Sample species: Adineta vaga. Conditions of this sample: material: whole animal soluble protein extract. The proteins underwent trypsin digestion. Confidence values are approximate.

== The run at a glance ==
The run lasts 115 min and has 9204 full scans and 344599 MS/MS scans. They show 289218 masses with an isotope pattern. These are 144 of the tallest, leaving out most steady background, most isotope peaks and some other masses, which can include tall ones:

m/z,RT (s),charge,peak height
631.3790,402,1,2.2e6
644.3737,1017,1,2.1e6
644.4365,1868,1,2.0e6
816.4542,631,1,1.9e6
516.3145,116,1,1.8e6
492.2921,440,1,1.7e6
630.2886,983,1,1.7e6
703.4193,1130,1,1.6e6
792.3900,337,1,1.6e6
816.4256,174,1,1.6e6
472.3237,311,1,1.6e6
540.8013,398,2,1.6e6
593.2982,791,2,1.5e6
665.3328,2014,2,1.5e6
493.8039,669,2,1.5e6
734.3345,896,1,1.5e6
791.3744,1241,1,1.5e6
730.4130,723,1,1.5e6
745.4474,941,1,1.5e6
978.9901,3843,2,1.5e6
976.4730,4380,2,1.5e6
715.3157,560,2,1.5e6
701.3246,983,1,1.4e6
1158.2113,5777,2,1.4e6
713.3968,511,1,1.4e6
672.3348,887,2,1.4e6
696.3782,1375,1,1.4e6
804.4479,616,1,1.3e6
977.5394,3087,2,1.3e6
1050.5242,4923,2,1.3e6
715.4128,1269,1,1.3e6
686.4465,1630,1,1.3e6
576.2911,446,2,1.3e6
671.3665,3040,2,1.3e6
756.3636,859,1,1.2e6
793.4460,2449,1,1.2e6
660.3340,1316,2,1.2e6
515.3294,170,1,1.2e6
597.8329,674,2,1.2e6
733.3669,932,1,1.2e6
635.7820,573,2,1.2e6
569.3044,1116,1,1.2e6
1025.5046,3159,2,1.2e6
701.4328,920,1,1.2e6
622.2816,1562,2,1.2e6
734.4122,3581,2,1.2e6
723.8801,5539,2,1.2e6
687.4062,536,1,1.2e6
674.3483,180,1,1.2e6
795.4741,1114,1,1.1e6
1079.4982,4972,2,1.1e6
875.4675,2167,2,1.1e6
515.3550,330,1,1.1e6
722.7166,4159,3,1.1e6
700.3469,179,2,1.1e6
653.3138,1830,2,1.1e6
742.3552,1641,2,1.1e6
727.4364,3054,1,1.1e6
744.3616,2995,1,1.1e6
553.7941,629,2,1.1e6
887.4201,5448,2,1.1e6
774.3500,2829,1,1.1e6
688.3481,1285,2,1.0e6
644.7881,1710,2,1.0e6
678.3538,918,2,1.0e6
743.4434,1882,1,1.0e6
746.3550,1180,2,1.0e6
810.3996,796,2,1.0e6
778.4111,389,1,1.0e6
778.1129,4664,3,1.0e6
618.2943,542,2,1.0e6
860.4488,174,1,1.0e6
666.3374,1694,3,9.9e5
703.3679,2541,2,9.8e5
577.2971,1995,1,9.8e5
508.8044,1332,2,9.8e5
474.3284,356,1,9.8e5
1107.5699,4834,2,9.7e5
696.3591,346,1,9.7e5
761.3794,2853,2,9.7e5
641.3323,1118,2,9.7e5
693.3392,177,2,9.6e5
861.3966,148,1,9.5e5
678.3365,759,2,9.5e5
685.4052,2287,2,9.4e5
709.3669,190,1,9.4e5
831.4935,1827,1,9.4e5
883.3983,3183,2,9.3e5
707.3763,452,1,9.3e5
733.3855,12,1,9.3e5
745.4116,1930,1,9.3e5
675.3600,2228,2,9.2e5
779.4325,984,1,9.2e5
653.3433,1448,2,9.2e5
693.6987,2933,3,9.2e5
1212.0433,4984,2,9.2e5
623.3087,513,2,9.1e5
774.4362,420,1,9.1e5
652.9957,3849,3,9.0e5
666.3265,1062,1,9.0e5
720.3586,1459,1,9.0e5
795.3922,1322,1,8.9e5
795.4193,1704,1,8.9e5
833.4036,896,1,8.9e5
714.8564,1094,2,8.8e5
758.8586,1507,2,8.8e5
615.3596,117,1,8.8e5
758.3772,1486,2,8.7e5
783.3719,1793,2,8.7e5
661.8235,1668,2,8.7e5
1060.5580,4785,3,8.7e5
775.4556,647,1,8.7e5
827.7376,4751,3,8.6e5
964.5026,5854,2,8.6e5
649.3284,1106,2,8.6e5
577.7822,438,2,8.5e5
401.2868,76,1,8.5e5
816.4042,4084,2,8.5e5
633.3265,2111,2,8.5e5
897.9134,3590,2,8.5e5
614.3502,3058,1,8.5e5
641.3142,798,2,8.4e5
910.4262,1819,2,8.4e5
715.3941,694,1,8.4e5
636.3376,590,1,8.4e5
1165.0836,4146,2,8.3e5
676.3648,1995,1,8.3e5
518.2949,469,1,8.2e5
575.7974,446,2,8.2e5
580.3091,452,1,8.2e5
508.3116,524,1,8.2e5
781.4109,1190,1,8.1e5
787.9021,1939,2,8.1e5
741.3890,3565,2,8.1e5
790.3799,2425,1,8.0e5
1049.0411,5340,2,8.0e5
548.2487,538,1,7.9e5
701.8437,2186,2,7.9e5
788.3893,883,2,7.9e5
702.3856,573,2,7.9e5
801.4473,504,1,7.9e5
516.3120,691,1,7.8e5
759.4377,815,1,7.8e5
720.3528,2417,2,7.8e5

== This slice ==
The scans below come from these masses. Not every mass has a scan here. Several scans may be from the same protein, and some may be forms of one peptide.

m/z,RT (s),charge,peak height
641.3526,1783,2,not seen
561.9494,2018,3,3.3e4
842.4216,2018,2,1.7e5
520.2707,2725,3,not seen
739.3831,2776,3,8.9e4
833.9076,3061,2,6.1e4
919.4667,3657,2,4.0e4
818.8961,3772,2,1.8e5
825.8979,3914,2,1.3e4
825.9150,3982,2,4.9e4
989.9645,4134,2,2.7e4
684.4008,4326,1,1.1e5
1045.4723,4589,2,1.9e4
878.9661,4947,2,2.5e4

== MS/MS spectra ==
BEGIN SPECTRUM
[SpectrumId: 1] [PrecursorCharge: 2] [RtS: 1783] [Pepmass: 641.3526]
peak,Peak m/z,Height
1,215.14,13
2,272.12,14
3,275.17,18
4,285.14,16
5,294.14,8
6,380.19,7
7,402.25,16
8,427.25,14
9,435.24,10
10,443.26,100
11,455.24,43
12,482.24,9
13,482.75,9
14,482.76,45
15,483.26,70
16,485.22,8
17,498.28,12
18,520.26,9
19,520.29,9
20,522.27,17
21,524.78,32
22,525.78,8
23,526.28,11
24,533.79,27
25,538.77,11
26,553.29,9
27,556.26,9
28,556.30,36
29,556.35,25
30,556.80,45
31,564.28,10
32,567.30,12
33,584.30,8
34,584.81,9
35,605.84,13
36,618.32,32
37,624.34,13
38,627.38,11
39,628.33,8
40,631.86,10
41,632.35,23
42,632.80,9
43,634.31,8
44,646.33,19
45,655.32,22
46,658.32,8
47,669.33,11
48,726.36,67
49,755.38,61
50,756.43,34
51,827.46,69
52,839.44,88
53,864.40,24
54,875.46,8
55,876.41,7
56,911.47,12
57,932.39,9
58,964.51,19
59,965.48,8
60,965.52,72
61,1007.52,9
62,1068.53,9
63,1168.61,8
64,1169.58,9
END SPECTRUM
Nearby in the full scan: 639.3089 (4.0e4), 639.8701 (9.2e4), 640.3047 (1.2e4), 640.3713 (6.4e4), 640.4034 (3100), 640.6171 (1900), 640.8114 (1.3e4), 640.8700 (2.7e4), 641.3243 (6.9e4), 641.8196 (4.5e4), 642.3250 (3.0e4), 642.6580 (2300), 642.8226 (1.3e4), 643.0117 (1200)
Peak annotations: y3 +AGK = 275.17, y5 +PA = 443.26, y6 +I = 556.35, y7 +A = 627.38, y8 +E = 756.43, y9 +A = 827.46, y10 +H = 964.51, y10 2+ = 482.76, y11 2+ +F = 556.30, y12 2+ +V = 605.84, b4 = 455.24, b5 +A = 526.28, b6 +E = 655.32, b7 +A = 726.36, b8 +I = 839.44, b10 +PA = 1007.52, a5 = 498.28, p-H2O 2+ = 632.35, int. AEA = 272.12, int. FH = 285.14, y11 2+ isotope = 556.80
Top candidate: AVFHAEAIPAAGK - 0.99
From: LIM zinc-binding domain-containing protein (EDS130_LOCUS19165, A0A813PL30, Adineta ricciae)

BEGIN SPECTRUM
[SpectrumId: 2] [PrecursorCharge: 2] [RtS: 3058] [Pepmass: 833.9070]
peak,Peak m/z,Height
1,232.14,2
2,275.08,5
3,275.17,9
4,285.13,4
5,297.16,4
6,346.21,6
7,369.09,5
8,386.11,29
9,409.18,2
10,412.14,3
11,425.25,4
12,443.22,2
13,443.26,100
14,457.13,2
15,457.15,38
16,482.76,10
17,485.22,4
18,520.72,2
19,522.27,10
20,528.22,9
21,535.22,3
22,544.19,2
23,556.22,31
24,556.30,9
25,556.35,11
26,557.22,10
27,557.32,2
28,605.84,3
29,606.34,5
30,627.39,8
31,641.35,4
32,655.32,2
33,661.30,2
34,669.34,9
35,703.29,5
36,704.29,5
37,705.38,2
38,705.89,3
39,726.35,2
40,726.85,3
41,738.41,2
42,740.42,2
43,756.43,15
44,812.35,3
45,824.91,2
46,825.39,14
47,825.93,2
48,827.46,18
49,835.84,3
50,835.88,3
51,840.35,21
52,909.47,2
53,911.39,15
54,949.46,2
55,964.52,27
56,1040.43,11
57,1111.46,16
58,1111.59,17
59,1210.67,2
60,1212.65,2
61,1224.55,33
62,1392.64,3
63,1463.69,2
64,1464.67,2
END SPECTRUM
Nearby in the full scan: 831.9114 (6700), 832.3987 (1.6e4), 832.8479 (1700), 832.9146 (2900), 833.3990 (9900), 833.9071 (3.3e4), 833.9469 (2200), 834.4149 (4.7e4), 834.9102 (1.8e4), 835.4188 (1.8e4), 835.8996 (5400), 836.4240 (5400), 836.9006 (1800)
Relative to scan 1, this peptide measures about 385.11 Da heavier. Shared peaks include that scan's y6, y7, y8, y9, y10, y10 2+, y11 2+ and y12 2+. Shifted by that mass: that scan's b4 to 840.35 (b7 here), b5 to 911.39 (b8 here), b6 to 1040.43 (b9 here), b7 to 1111.46 (b10 here), b8 to 1224.55 (b11 here).
Peak annotations: y3 +AGK = 275.17, y4 +A = 346.21, y5 +P = 443.26, y6 +I = 556.35, y7 +A = 627.39, y8 +E = 756.43, y9 +A = 827.46, y10 +H = 964.52, y10 2+ = 482.76, y11 +F = 1111.59, y11 2+ = 556.30, y12 +V = 1210.67, y12 2+ = 605.84, y13 2+ +A = 641.35, b2 +C(+57.02)N = 275.08, b3 +Q(-17.03) = 386.11, b4 +A = 457.15, b5 +V = 556.22, b6 +F = 703.29, b7 +H = 840.35, b8 +A = 911.39, b9 +E = 1040.43, b9 2+ = 520.72, b10 +A = 1111.46, b11 +I = 1224.55, b12 2+ +P = 661.30, b13 +A = 1392.64, b14 +A = 1463.69, y8-H2O = 738.41, b3-NH3 = 369.09, a5 = 528.22, a7 = 812.35, p-NH3 2+ = 825.39, int. FH = 285.13, int. PAAG = 297.16, int. HAEA = 409.18, int. FHAE = 485.22
Top candidate: C(+57.02)NQ(-17.03)AVFHAEAIPAAGK - 0.50; or C(+57.02)N(-17.03)QAVFHAEAIPAAGK - 0.25; or something else - 0.25
Too few site-determining ions to place the modification firmly.
From: LIM zinc-binding domain-containing protein (EDS130_LOCUS19165, A0A813PL30, Adineta ricciae), if the peptide is right

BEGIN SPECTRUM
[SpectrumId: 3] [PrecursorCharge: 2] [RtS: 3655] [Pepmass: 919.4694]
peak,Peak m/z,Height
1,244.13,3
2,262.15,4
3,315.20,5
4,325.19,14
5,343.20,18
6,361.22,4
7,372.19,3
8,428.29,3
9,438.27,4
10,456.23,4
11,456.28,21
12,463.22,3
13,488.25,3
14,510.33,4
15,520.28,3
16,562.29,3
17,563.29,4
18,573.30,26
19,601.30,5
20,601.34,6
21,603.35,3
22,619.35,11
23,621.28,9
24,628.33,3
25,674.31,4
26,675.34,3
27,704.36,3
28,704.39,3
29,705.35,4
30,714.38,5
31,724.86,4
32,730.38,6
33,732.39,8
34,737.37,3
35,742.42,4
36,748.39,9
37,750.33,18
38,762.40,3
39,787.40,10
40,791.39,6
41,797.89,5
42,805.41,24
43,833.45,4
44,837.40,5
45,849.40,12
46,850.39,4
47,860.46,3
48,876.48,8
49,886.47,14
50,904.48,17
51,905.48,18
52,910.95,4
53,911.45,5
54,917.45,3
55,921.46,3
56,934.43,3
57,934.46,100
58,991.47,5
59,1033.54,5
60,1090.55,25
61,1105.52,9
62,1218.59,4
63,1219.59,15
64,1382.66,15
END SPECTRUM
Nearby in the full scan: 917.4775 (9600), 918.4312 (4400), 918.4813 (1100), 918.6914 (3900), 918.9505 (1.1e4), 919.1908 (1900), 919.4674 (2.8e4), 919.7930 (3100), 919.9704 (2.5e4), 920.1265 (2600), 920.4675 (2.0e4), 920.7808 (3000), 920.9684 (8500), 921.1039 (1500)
Peak annotations: y2 +SR = 262.15, y3 +V = 361.22, y5 +PD = 573.30, y7 +TY = 837.40, y8 +P = 934.46, y9 +V = 1033.54, y10 +G = 1090.55, y11 +E = 1219.59, b6 = 619.35, b7 +E = 748.39, b8 +G = 805.41, b9 +V = 904.48, y11-H2O 2+ = 601.30, y13-NH3 2+ = 724.86, b6-H2O = 601.34, b7-H2O = 730.38, b8-H2O = 787.40, b9-H2O = 886.47, a9 = 876.48, p-NH3 2+ = 910.95, b9 isotope = 905.48, p-NH3 2+ isotope = 911.45
Top candidate: ATTVVFEGVPTYPDVSR - 0.98
From: Acetyl-coenzyme A synthetase (JYZ213_LOCUS12380, A0A814C3M3, Adineta steineri)

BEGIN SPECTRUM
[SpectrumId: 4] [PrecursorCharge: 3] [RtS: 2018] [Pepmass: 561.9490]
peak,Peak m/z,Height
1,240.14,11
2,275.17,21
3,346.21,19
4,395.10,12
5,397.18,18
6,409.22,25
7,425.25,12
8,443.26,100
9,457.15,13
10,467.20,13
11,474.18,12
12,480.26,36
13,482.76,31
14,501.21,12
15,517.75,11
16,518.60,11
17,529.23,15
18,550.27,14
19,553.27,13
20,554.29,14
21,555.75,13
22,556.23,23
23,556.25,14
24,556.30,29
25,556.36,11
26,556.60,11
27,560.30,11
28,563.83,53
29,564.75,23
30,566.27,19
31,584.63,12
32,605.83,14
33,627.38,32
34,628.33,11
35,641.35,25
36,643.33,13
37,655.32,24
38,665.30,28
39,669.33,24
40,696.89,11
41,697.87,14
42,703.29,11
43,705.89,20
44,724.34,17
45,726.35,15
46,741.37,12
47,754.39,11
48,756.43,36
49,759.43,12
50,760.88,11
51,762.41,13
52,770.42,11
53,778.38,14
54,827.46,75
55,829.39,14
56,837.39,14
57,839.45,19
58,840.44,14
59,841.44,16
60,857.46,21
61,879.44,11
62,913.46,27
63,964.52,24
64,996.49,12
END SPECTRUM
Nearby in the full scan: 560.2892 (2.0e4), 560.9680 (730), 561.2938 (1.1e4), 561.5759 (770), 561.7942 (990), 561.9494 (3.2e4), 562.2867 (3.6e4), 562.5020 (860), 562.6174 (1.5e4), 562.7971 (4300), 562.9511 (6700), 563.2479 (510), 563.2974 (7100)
Compared with scan 1, this peptide measures about 402.13 Da heavier. Recurring here: scan 1's y5, y7, y8, y9, y10, y10 2+, y11 2+ and y12 2+.
Peak annotations: y3 +AGK = 275.17, y4 +A = 346.21, y5 +P = 443.26, y7 +AI = 627.38, y8 +E = 756.43, y9 +A = 827.46, y10 +H = 964.52, y10 2+ = 482.76, y11 2+ +F = 556.30, y12 2+ +V = 605.83, y13 2+ +A = 641.35, y15 2+ +NQ = 762.41, b4 = 474.18, b9 2+ = 529.23, b10 2+ +A = 564.75, b4-NH3 = 457.15, b6-NH3 = 703.29, b10-H2O 2+ = 555.75, int. PAA = 240.14, b10-H2O 2+ isotope = 556.25
Top candidate: C(+57.02)NQAVFHAEAIPAAGK - 0.99
From: LIM zinc-binding domain-containing protein (EDS130_LOCUS19165, A0A813PL30, Adineta ricciae)

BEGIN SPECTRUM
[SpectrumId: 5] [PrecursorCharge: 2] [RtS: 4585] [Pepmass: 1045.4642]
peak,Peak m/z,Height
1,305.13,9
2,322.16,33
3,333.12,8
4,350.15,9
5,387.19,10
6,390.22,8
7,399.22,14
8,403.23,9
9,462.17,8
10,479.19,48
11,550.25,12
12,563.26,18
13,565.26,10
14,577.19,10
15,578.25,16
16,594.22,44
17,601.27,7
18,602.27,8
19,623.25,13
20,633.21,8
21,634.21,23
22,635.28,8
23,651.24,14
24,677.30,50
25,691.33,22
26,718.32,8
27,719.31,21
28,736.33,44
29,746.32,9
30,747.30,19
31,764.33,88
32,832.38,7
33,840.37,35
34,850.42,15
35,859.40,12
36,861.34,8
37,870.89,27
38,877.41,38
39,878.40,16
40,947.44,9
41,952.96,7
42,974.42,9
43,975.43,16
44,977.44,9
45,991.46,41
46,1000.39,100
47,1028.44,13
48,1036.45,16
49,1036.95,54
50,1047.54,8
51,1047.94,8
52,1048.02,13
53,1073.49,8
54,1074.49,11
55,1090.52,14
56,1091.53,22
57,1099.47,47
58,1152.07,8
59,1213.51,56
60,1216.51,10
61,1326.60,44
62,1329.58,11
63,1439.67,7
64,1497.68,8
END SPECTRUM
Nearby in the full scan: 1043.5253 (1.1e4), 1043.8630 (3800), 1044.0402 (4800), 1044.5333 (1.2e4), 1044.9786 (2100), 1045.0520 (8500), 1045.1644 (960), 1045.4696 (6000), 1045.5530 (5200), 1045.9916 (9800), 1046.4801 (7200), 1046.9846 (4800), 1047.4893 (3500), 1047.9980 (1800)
Peak annotations: y3 +LDR = 403.23, y4 +C(+57.02) = 563.26, y5 +N = 677.30, y6 +Y = 840.37, y7 +C(+57.02) = 1000.39, y8 +V = 1099.47, y9 +N = 1213.51, y10 +L = 1326.60, y11 +I = 1439.67, y14 2+ +EDG = 870.89, b2 +WY = 350.15, b3 +E = 479.19, b4 +D = 594.22, b5 +G = 651.24, b6 +I = 764.33, b7 +L = 877.41, b8 +N = 991.46, b9 +V = 1090.52, b6-H2O = 746.32, b7-H2O = 859.40, b8-NH3 = 974.42, b9-NH3 = 1073.49, a2 = 322.16, a5 = 623.25, a6 = 736.33, p-H2O 2+ = 1036.45, p-NH3 2+ = 1036.95, int. DGIL = 399.22
Top candidate: WYEDGILNVC(+57.02)YNC(+57.02)LDR - 0.65; or WYEDGIINVC(+57.02)YNC(+57.02)LDR - 0.30
These differ only by I and L, which have the same mass.
From: Acetyl-coenzyme A synthetase (JYZ213_LOCUS12380, A0A814C3M3, Adineta steineri)

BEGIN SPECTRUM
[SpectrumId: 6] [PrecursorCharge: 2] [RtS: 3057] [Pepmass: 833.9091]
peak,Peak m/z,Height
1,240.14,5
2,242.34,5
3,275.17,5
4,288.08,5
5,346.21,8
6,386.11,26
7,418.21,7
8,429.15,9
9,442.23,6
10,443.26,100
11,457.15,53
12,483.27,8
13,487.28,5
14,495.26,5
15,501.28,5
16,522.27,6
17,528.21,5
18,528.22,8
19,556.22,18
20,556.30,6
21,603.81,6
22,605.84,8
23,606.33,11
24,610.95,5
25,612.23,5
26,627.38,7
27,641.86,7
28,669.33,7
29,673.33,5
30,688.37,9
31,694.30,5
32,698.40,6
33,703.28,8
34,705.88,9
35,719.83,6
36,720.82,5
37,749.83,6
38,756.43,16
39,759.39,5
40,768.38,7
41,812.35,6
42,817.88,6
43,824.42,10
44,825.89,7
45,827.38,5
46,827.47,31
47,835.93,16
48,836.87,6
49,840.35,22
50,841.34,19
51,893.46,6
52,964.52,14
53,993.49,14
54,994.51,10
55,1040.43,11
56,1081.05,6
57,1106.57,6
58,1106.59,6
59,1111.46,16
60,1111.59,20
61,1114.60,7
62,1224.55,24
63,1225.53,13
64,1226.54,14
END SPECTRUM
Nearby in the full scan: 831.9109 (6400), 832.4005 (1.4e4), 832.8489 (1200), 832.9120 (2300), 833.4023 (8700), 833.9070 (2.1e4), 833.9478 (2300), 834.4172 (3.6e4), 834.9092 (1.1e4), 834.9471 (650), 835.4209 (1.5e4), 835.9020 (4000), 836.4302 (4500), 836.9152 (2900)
Peak annotations: y3 +AGK = 275.17, y4 +A = 346.21, y5 +P = 443.26, y7 +AI = 627.38, y8 +E = 756.43, y9 +A = 827.47, y10 +H = 964.52, y11 +F = 1111.59, y11 2+ = 556.30, y12 2+ +V = 605.84, b3 +C(+57.02)N(-17.03)Q = 386.11, b4 +A = 457.15, b5 +V = 556.22, b6 +F = 703.28, b7 +H = 840.35, b9 +AE = 1040.43, b10 +A = 1111.46, b11 +I = 1224.55, a4 = 429.15, a5 = 528.22, a7 = 812.35, y12 2+ isotope = 606.33
Top candidate: C(+57.02)N(-17.03)QAVFHAEAIPAAGK - 0.45; or C(+57.02)NQ(-17.03)AVFHAEAIPAAGK - 0.30; or something else - 0.25
Too few site-determining ions to place the modification firmly.
From: LIM zinc-binding domain-containing protein (EDS130_LOCUS19165, A0A813PL30, Adineta ricciae), if the peptide is right

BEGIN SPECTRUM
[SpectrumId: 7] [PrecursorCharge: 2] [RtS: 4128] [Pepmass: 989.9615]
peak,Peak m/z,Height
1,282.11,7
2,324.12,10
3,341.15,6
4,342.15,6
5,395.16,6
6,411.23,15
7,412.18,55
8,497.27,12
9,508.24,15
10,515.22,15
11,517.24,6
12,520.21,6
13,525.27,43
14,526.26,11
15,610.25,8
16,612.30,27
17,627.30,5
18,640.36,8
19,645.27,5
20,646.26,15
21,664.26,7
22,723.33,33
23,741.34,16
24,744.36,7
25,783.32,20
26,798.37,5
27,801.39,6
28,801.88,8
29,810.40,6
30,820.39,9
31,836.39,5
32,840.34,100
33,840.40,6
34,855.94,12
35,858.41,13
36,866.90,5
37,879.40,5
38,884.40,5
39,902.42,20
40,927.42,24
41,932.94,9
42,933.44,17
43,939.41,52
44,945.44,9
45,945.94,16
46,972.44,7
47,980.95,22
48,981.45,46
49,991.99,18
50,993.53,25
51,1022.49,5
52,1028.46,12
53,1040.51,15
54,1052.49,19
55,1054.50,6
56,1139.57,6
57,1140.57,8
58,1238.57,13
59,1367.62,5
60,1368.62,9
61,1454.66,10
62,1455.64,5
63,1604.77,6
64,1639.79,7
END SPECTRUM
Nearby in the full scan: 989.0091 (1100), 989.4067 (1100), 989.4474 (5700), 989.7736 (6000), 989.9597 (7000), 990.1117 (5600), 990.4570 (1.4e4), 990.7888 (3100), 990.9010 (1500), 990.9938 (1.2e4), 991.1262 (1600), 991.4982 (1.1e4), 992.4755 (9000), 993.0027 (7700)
Peak annotations: y8 = 939.41, y9 +I = 1052.49, y10 +W = 1238.57, y11 +E = 1367.62, y12 +S = 1454.66, y15 2+ +EAL = 884.40, y16 2+ +P = 932.94, b3 +NPE = 341.15, b4 +A = 412.18, b5 +L = 525.27, b6 +S = 612.30, b7 +E = 741.34, b8 +W = 927.42, b9 +I = 1040.51, b3-NH3 = 324.12, b4-NH3 = 395.16, b5-NH3 = 508.24, b7-H2O = 723.33, b9-H2O = 1022.49, a5 = 497.27, p-H2O 2+ = 980.95, p-NH3 2+ = 981.45, int. PEAL = 411.23, y16 2+ isotope = 933.44
Top candidate: NPEALSEWIIAHM(+15.99)HNNS - 0.75; or NPEALSEWIIAH(+15.99)MHNNS - 0.15; or NPEALSEWIIAHMH(+15.99)NNS - 0.10
Too few site-determining ions to place the modification firmly.
From: Altered inheritance of mitochondria protein 24, mitochondrial (EDS130_LOCUS31861, A0A815FG11, Adineta ricciae)

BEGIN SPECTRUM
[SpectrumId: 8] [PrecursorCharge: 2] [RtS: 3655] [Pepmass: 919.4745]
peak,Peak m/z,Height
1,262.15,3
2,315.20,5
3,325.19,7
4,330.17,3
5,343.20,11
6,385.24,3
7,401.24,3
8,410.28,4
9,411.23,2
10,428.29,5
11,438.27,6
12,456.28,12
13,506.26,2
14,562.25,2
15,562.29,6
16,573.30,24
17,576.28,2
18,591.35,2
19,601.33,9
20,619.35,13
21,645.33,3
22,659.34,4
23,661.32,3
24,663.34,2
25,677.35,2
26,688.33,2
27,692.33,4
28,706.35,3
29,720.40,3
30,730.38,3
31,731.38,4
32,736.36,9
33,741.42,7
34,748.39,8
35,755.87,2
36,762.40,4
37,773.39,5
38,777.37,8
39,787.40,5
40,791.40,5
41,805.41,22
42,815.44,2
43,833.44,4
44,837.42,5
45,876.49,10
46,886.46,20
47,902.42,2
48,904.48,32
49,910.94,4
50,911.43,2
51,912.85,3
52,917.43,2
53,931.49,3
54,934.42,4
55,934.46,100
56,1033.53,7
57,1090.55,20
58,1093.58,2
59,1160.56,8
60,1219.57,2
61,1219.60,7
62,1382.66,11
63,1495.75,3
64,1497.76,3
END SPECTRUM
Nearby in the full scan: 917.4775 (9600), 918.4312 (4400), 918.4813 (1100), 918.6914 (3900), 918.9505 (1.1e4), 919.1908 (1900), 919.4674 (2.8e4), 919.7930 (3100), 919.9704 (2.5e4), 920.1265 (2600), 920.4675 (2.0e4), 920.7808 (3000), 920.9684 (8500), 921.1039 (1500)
The same precursor as scan 3 and at about the same time. Recurring here: that scan's b9, y2, y5, y7, y8, y9, y10 and y11.
Peak annotations: y2 +SR = 262.15, y5 +PDV = 573.30, y6 +Y = 736.36, y7 +T = 837.42, y8 +P = 934.46, y9 +V = 1033.53, y10 +G = 1090.55, y11 +E = 1219.60, y15 2+ = 833.44, b6 = 619.35, b7 +E = 748.39, b8 +G = 805.41, b9 +V = 904.48, y8-NH3 = 917.43, b6-H2O = 601.33, b7-H2O = 730.38, b8-H2O = 787.40, b9-H2O = 886.46, a6 = 591.35, a7 = 720.40, a9 = 876.49, int. TTVV = 401.24
Top candidate: ATTVVFEGVPTYPDVSR - 0.99
From: Acetyl-coenzyme A synthetase (JYZ213_LOCUS12380, A0A814C3M3, Adineta steineri)

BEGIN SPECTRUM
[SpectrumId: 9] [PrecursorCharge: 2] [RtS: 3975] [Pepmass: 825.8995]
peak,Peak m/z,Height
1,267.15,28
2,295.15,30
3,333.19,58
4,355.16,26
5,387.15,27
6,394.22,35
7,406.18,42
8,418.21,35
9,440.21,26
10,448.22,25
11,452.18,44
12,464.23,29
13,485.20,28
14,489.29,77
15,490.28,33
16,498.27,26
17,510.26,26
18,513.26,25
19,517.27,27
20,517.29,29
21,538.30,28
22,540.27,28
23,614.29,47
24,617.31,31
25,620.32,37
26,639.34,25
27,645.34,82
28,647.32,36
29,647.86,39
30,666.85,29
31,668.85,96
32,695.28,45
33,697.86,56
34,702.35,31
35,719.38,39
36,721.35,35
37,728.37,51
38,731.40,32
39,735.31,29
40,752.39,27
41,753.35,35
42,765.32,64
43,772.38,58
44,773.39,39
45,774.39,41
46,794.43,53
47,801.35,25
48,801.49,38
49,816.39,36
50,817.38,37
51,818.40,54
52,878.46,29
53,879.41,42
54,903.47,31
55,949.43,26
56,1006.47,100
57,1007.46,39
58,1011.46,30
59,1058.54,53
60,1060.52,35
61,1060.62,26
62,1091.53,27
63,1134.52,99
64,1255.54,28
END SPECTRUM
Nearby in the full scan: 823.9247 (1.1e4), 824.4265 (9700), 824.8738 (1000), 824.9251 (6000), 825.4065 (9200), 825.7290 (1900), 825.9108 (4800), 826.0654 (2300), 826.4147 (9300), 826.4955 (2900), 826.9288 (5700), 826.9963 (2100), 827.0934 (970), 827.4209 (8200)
Peak annotations: no ion series assigned
Top candidate: no reliable match

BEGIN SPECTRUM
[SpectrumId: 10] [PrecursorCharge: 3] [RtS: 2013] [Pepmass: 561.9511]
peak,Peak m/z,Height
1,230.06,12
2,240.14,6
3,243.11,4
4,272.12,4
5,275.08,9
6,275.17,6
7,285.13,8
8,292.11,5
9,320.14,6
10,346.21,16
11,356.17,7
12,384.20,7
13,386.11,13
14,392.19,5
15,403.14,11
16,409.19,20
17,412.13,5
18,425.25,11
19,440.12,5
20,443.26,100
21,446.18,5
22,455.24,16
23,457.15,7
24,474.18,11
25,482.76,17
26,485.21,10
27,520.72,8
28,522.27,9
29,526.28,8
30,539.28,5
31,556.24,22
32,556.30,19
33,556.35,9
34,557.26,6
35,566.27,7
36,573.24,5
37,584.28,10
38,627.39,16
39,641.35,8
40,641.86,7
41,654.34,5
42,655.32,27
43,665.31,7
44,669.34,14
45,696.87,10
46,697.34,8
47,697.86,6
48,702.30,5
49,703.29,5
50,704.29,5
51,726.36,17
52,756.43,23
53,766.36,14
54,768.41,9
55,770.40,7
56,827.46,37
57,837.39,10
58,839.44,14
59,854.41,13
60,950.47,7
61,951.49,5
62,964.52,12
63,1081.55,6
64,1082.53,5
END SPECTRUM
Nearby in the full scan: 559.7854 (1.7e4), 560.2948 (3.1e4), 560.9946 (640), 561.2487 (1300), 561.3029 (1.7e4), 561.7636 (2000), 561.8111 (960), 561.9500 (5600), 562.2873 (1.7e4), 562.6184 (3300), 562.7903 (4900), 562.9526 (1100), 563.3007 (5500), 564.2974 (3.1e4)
The same precursor as scan 4 and at about the same time. The peaks in common include scan 4's y5, y7, y8, y9, y10, y10 2+, y11 2+ and y13 2+.
Peak annotations: y3 +AGK = 275.17, y4 +A = 346.21, y5 +P = 443.26, y6 +I = 556.35, y7 +A = 627.39, y8 +E = 756.43, y9 +A = 827.46, y10 +H = 964.52, y10 2+ = 482.76, y11 2+ +F = 556.30, y13 2+ +AV = 641.35, b2 +C(+57.02)N = 275.08, b3 +Q = 403.14, b4 +A = 474.18, b5 +V = 573.24, y14-NH3 2+ = 696.87, b3-NH3 = 386.11, b4-NH3 = 457.15, b6-H2O = 702.30, b6-NH3 = 703.29, b9-NH3 2+ = 520.72, b10-NH3 2+ = 556.24, a4 = 446.18, int. PAA = 240.14, int. NQ = 243.11, int. AEA = 272.12, int. FH = 285.13, int. FHA = 356.17, int. VFH = 384.20, int. HAEA = 409.19, int. AVFH = 455.24, int. FHAE = 485.21
Top candidate: C(+57.02)NQAVFHAEAIPAAGK - 0.99
From: LIM zinc-binding domain-containing protein (EDS130_LOCUS19165, A0A813PL30, Adineta ricciae)

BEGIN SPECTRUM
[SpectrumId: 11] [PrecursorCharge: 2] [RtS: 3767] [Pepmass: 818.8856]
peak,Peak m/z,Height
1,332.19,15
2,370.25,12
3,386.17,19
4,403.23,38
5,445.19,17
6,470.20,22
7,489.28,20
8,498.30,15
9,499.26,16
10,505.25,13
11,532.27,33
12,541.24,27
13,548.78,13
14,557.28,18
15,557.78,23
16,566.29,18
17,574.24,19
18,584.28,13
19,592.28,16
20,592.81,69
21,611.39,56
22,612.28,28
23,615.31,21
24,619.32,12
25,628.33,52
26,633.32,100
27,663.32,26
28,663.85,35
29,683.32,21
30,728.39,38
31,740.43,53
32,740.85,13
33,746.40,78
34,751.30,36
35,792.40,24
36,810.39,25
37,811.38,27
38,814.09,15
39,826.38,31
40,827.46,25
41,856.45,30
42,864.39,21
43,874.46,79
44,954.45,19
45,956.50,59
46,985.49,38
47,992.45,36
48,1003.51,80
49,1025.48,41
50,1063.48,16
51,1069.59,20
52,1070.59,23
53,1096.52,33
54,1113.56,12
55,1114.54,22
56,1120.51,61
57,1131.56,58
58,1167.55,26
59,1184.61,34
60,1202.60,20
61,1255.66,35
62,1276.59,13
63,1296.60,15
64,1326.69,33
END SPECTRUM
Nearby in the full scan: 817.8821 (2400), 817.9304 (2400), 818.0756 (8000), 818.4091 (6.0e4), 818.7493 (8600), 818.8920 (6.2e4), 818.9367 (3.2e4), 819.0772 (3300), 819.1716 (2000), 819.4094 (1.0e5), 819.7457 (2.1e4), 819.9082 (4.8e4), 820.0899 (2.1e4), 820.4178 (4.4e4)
Peak annotations: y7 = 751.30, y8 +L = 864.39, y10 +GA = 992.45, y11 +A = 1063.48, y12 +G = 1120.51, y14 +GV = 1276.59, y16 2+ +GF = 740.85, b6-H2O = 499.26, p-NH3 2+ = 810.39
Top candidate: GVGFGVGAGALGMDTGDR - 0.90
From: LIM zinc-binding domain-containing protein (EDS130_LOCUS19165, A0A813PL30, Adineta ricciae)

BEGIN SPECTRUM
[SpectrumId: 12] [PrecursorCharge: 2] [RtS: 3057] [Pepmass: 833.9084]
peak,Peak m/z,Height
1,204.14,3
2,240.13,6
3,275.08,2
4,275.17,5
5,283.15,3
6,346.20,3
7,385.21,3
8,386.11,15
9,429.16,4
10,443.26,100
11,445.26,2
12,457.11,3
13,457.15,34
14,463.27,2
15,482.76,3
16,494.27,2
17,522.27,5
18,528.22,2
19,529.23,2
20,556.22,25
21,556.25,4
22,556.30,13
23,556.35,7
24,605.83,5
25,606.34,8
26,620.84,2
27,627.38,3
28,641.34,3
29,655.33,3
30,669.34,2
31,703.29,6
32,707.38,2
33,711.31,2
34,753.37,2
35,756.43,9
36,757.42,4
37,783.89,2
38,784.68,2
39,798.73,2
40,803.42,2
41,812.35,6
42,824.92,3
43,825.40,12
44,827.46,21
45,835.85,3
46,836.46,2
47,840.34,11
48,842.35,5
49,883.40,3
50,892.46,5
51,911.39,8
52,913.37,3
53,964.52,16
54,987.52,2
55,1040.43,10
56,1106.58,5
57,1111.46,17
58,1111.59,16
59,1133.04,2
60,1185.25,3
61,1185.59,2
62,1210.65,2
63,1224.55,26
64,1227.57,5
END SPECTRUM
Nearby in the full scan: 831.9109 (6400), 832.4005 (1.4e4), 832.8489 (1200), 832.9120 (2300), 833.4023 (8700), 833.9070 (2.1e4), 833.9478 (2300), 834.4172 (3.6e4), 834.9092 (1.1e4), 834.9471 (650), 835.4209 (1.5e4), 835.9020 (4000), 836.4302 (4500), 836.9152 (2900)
Compared with scan 4, the neutral mass is about 17.02 Da lighter. The peaks in common include scan 4's y7, y8, y9, y10, y10 2+, y11 2+, y12 2+ and y13 2+. Moved by the same mass: scan 4's b4 to 457.15.
Peak annotations: y2 +GK = 204.14, y3 +A = 275.17, y4 +A = 346.20, y5 +P = 443.26, y6 +I = 556.35, y7 +A = 627.38, y8 +E = 756.43, y9 +A = 827.46, y10 +H = 964.52, y10 2+ = 482.76, y11 +F = 1111.59, y11 2+ = 556.30, y12 +V = 1210.65, y12 2+ = 605.83, y13 2+ +A = 641.34, b2 +C(+57.02)N = 275.08, b3 +Q(-17.03) = 386.11, b4 +A = 457.15, b5 +V = 556.22, b6 +F = 703.29, b7 +H = 840.34, b8 +A = 911.39, b9 +E = 1040.43, b10 +A = 1111.46, b11 +I = 1224.55, a5 = 528.22, a7 = 812.35, p-NH3 2+ = 825.40, int. PAA = 240.13, int. AEAI = 385.21
Top candidate: C(+57.02)NQ(-17.03)AVFHAEAIPAAGK - 0.60; or C(+57.02)N(-17.03)QAVFHAEAIPAAGK - 0.10; or something else - 0.30
Too few site-determining ions to place the modification firmly.
From: LIM zinc-binding domain-containing protein (EDS130_LOCUS19165, A0A813PL30, Adineta ricciae), if the peptide is right

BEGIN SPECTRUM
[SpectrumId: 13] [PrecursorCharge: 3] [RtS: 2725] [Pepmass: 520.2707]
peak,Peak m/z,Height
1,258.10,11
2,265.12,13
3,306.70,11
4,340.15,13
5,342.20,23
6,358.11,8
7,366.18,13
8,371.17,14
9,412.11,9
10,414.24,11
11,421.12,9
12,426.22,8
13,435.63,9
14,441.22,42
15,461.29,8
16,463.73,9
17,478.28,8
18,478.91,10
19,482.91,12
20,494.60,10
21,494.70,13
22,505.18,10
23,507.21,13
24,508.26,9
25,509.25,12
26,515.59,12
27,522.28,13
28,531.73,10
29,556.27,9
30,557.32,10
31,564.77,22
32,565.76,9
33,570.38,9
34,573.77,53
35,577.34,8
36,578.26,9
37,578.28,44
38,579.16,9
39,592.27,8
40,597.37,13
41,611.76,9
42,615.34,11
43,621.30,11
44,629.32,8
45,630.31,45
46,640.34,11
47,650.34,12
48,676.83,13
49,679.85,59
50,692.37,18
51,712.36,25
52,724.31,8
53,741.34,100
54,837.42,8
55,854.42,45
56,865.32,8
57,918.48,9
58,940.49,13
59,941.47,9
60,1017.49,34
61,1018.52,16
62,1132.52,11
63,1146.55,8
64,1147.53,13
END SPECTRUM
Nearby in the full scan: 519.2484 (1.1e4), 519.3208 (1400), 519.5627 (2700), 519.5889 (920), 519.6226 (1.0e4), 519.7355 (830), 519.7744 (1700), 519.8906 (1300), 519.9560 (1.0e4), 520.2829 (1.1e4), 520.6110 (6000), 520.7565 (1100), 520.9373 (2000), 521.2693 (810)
Peak annotations: y3 +HER = 441.22, y4 +H = 578.28, y5 +Y = 741.34, y5 2+ = 371.17, y6 +I = 854.42, y7 +Y = 1017.49, y7 2+ = 509.25, y8 +E = 1146.55, y8 2+ = 573.77, y9 2+ +I = 630.31, y10 2+ +V = 679.85, y5-NH3 = 724.31, y8-H2O 2+ = 564.77, y9-H2O 2+ = 621.30, int. VIE = 342.20
Top candidate: SLVIEYIYHHER - 0.99
From: HTH TFE/IIEalpha-type domain-containing protein (EDS130_LOCUS4303, A0A813RVL0, Adineta ricciae)

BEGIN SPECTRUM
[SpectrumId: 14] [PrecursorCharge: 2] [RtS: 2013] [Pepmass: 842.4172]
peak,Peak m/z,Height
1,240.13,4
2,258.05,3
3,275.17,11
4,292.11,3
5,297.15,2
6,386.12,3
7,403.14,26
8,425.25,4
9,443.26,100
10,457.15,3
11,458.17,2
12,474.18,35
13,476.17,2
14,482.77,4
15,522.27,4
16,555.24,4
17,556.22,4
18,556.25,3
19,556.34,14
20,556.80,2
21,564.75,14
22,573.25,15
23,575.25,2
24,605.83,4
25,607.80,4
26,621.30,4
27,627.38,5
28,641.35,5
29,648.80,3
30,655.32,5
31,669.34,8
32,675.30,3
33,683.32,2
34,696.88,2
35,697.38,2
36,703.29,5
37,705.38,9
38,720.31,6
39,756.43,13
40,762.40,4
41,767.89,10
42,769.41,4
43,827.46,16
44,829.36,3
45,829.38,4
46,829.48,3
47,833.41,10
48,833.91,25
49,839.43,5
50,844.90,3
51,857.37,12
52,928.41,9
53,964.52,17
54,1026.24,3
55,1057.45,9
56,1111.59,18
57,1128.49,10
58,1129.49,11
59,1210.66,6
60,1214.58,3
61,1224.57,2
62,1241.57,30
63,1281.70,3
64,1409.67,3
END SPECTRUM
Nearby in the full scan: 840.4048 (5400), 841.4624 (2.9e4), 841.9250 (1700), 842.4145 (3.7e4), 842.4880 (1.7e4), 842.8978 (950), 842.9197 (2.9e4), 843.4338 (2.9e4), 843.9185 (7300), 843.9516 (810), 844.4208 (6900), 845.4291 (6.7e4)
Same neutral mass as scan 4, at another charge and at about the same time. Shared peaks include scan 4's y7, y8, y9, y10, y10 2+, y12 2+, y13 2+ and y15 2+.
Peak annotations: y3 +AGK = 275.17, y5 +PA = 443.26, y6 +I = 556.34, y7 +A = 627.38, y8 +E = 756.43, y9 +A = 827.46, y10 +H = 964.52, y10 2+ = 482.77, y11 +F = 1111.59, y12 +V = 1210.66, y12 2+ = 605.83, y13 +A = 1281.70, y13 2+ = 641.35, y14 2+ +Q = 705.38, y15 2+ +N = 762.40, b3 +C(+57.02)NQ = 403.14, b4 +A = 474.18, b5 +V = 573.25, b6 +F = 720.31, b7 +H = 857.37, b8 +A = 928.41, b9 +E = 1057.45, b10 +A = 1128.49, b10 2+ = 564.75, b11 +I = 1241.57, b11 2+ = 621.30, b13 +PA = 1409.67, b2-NH3 = 258.05, b3-NH3 = 386.12, b4-NH3 = 457.15, b5-H2O = 555.24, b5-NH3 = 556.22, b6-NH3 = 703.29, a7 = 829.38, p-H2O 2+ = 833.41, p-NH3 2+ = 833.91, int. PAA = 240.13, int. PAAG = 297.15, b10 isotope = 1129.49
Top candidate: C(+57.02)NQAVFHAEAIPAAGK - 0.99
From: LIM zinc-binding domain-containing protein (EDS130_LOCUS19165, A0A813PL30, Adineta ricciae)

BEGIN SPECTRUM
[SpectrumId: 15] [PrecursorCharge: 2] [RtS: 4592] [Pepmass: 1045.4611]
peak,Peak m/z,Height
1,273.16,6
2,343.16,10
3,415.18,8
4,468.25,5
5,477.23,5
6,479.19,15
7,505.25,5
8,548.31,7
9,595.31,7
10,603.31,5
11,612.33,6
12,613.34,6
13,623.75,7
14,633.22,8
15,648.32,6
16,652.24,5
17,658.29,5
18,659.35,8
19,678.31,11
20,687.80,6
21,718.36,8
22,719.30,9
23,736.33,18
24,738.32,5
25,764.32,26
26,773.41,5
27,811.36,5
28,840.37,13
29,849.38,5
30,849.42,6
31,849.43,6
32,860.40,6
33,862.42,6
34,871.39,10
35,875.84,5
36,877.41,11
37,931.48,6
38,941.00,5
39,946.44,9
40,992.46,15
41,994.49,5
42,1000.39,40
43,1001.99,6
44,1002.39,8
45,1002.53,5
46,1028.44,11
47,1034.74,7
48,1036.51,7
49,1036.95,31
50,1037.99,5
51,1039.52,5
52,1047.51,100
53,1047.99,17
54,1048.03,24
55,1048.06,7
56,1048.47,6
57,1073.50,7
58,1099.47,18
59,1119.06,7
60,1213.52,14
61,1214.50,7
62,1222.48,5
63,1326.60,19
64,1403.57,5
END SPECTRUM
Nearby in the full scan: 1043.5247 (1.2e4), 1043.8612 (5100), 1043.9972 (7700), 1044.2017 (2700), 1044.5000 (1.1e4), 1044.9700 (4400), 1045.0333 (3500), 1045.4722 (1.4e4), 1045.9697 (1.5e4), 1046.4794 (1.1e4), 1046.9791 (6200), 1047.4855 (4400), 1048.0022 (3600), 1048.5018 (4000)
Peak annotations: y6 = 840.37, y7 +C(+57.02) = 1000.39, y8 +V = 1099.47, y9 +N = 1213.52, y10 +L = 1326.60, b3 +WYE = 479.19, b6 +DGI = 764.32, b7 +L = 877.41, b5-H2O = 633.22, b9-NH3 = 1073.50, a6 = 736.33, a7 = 849.42, p-NH3 2+ = 1036.95, int. EDGI = 415.18
Top candidate: WYEDGILNVC(+57.02)YNC(+57.02)LDR - 0.60; or WYEDGIINVC(+57.02)YNC(+57.02)LDR - 0.30
These differ only by I and L, which have the same mass.
From: Acetyl-coenzyme A synthetase (JYZ213_LOCUS12380, A0A814C3M3, Adineta steineri)

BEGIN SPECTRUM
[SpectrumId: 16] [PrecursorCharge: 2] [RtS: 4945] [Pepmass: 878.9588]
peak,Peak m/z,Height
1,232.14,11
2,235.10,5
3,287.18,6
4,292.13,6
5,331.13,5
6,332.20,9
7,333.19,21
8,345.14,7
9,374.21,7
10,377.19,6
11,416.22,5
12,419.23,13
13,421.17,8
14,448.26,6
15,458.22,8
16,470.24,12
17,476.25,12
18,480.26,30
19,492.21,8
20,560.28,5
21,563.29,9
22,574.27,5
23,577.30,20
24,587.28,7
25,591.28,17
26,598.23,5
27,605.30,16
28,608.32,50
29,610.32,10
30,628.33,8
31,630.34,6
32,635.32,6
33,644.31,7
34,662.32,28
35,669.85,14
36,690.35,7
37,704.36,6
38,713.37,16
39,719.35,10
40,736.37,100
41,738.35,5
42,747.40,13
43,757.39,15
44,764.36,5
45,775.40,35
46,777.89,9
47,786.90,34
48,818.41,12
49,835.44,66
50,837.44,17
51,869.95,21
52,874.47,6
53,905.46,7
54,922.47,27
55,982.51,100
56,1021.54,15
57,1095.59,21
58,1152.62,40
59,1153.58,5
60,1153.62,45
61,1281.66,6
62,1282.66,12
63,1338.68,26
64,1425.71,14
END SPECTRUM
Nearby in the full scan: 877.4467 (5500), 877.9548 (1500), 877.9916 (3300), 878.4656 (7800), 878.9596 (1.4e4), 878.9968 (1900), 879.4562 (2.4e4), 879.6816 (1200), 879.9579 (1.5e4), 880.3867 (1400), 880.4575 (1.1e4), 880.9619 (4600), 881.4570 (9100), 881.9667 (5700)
Peak annotations: y2 +GR = 232.14, y3 +T = 333.19, y4 +F = 480.26, y5 +Q = 608.32, y6 +Q = 736.37, y7 +V = 835.44, y8 +F = 982.51, y9 +L = 1095.59, y10 +G = 1152.62, y11 +E = 1281.66, y12 +G = 1338.68, y12 2+ = 669.85, y13 +S = 1425.71, y13 2+ = 713.37, y14 2+ +F = 786.90, b3 +ALF = 332.20, b4 +S = 419.23, b5 +G = 476.25, b6 +E = 605.30, b7 +G = 662.32, b8 +L = 775.40, b9 +F = 922.47, b10 +V = 1021.54, y6-NH3 = 719.35, y7-NH3 = 818.41, y13-H2O 2+ = 704.36, y14-H2O 2+ = 777.89, b6-H2O = 587.28, b7-H2O = 644.31, b8-H2O = 757.39, a5 = 448.26, a6 = 577.30, a8 = 747.40, p-H2O 2+ = 869.95, int. FSG = 292.13, int. SGEG = 331.13, int. FSGE = 421.17, y10 isotope = 1153.62
Top candidate: ALFSGEGLFVQQFTGR - 0.99
From: Altered inheritance of mitochondria protein 24, mitochondrial (EDS130_LOCUS31861, A0A815FG11, Adineta ricciae)

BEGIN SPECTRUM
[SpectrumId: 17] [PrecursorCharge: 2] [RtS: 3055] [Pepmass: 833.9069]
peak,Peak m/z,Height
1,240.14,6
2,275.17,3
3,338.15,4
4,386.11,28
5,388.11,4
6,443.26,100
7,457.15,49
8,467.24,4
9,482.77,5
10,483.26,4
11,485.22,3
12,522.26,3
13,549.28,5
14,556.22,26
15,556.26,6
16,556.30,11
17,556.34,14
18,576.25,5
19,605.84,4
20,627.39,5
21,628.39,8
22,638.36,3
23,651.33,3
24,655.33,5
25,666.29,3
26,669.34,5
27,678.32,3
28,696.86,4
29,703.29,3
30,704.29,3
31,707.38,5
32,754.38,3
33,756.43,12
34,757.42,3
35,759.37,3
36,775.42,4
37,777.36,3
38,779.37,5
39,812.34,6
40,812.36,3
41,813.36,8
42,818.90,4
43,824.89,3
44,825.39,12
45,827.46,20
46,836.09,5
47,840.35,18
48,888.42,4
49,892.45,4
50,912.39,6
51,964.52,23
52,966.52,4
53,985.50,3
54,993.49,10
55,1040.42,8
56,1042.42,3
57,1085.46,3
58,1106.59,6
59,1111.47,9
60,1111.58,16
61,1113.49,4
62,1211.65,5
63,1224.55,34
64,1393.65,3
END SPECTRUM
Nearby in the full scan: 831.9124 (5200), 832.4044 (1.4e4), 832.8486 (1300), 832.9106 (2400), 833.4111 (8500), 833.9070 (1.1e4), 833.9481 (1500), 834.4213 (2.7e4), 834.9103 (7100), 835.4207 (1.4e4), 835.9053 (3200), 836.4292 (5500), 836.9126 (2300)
Relative to scan 14, this peptide measures about 17.02 Da lighter. Shared peaks include that scan's y6, y7, y8, y9, y10, y10 2+, y11 and y12 2+. Moved by the same mass: that scan's b3 to 386.11, b4 to 457.15, b5 to 556.22, b6 to 703.29, b7 to 840.35.
Peak annotations: y3 +AGK = 275.17, y5 +PA = 443.26, y6 +I = 556.34, y7 +A = 627.39, y8 +E = 756.43, y9 +A = 827.46, y10 +H = 964.52, y10 2+ = 482.77, y11 +F = 1111.58, y11 2+ = 556.30, y12 2+ +V = 605.84, y14 2+ +Q(-17.03)A = 696.86, b3 +C(+57.02)NQ(-17.03) = 386.11, b4 +A = 457.15, b5 +V = 556.22, b6 +F = 703.29, b7 +H = 840.35, b9 +AE = 1040.42, b10 +A = 1111.47, b11 +I = 1224.55, a7 = 812.36, p-H2O 2+ = 824.89, p-NH3 2+ = 825.39, int. PAA = 240.14, int. HAE = 338.15, int. FHAE = 485.22
Top candidate: C(+57.02)NQ(-17.03)AVFHAEAIPAAGK - 0.55; or C(+57.02)N(-17.03)QAVFHAEAIPAAGK - 0.20; or something else - 0.25
Too few site-determining ions to place the modification firmly.
From: LIM zinc-binding domain-containing protein (EDS130_LOCUS19165, A0A813PL30, Adineta ricciae), if the peptide is right

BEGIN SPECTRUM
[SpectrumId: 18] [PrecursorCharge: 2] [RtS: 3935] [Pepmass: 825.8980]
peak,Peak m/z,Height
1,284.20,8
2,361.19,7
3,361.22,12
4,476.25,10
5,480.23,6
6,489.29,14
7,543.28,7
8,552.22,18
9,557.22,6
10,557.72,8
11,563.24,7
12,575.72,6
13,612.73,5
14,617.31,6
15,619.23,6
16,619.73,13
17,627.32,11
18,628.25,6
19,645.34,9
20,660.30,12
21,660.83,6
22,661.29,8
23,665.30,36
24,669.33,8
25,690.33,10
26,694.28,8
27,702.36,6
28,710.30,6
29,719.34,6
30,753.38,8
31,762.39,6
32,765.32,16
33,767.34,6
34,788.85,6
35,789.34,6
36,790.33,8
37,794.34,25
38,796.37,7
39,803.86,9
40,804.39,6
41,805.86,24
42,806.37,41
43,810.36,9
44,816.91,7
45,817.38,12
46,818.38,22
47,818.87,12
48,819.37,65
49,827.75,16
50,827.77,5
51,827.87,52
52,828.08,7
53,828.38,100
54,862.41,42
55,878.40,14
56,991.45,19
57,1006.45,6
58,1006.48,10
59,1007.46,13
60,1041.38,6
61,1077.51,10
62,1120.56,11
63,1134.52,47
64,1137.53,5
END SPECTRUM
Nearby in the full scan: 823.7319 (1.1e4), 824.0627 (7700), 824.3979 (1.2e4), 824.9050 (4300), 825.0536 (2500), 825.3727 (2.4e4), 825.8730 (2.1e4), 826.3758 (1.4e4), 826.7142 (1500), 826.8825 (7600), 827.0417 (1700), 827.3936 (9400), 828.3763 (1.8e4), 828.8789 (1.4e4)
Peak annotations: no ion series assigned
Top candidate: no confident match

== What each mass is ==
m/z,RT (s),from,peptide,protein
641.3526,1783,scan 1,AVFHAEAIPAAGK,LIM zinc-binding domain-containing protein (A0A813PL30)
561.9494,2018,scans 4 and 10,C(+57.02)NQAVFHAEAIPAAGK,LIM zinc-binding domain-containing protein (A0A813PL30)
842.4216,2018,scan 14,C(+57.02)NQAVFHAEAIPAAGK,LIM zinc-binding domain-containing protein (A0A813PL30)
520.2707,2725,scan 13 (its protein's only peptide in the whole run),SLVIEYIYHHER,HTH TFE/IIEalpha-type domain-containing protein (A0A813RVL0) (rests on one peptide)
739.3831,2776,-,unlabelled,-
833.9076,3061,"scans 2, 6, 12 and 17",C(+57.02)NQ(-17.03)AVFHAEAIPAAGK (uncertain),"LIM zinc-binding domain-containing protein (A0A813PL30), if the peptide is right"
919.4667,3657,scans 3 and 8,ATTVVFEGVPTYPDVSR,Acetyl-coenzyme A synthetase (A0A814C3M3)
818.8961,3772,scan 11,GVGFGVGAGALGMDTGDR,LIM zinc-binding domain-containing protein (A0A813PL30)
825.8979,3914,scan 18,unlabelled,-
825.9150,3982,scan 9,unlabelled,-
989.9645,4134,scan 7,NPEALSEWIIAHM(+15.99)HNNS (site uncertain),"Altered inheritance of mitochondria protein 24, mitochondrial (A0A815FG11)"
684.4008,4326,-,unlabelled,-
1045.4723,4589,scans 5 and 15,WYEDGILNVC(+57.02)YNC(+57.02)LDR (I or L uncertain),Acetyl-coenzyme A synthetase (A0A814C3M3)
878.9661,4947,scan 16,ALFSGEGLFVQQFTGR,"Altered inheritance of mitochondria protein 24, mitochondrial (A0A815FG11)"

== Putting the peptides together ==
- Scans 1, 4, 10, 11 and 14: 3 peptides of LIM zinc-binding domain-containing protein (EDS130_LOCUS19165, A0A813PL30, Adineta ricciae). These scans cover residues 14-29 and 71-88 of its 127 residues. Scans 2, 6, 12 and 17 may belong here too.
- Scans 3, 5, 8 and 15: 2 peptides of Acetyl-coenzyme A synthetase (JYZ213_LOCUS12380, A0A814C3M3, Adineta steineri). These scans cover residues 158-173 and 432-448 of its 759 residues.
- Scans 7 and 16: 2 peptides of Altered inheritance of mitochondria protein 24, mitochondrial (EDS130_LOCUS31861, A0A815FG11, Adineta ricciae). These scans cover residues 139-154 and 225-241 of its 243 residues.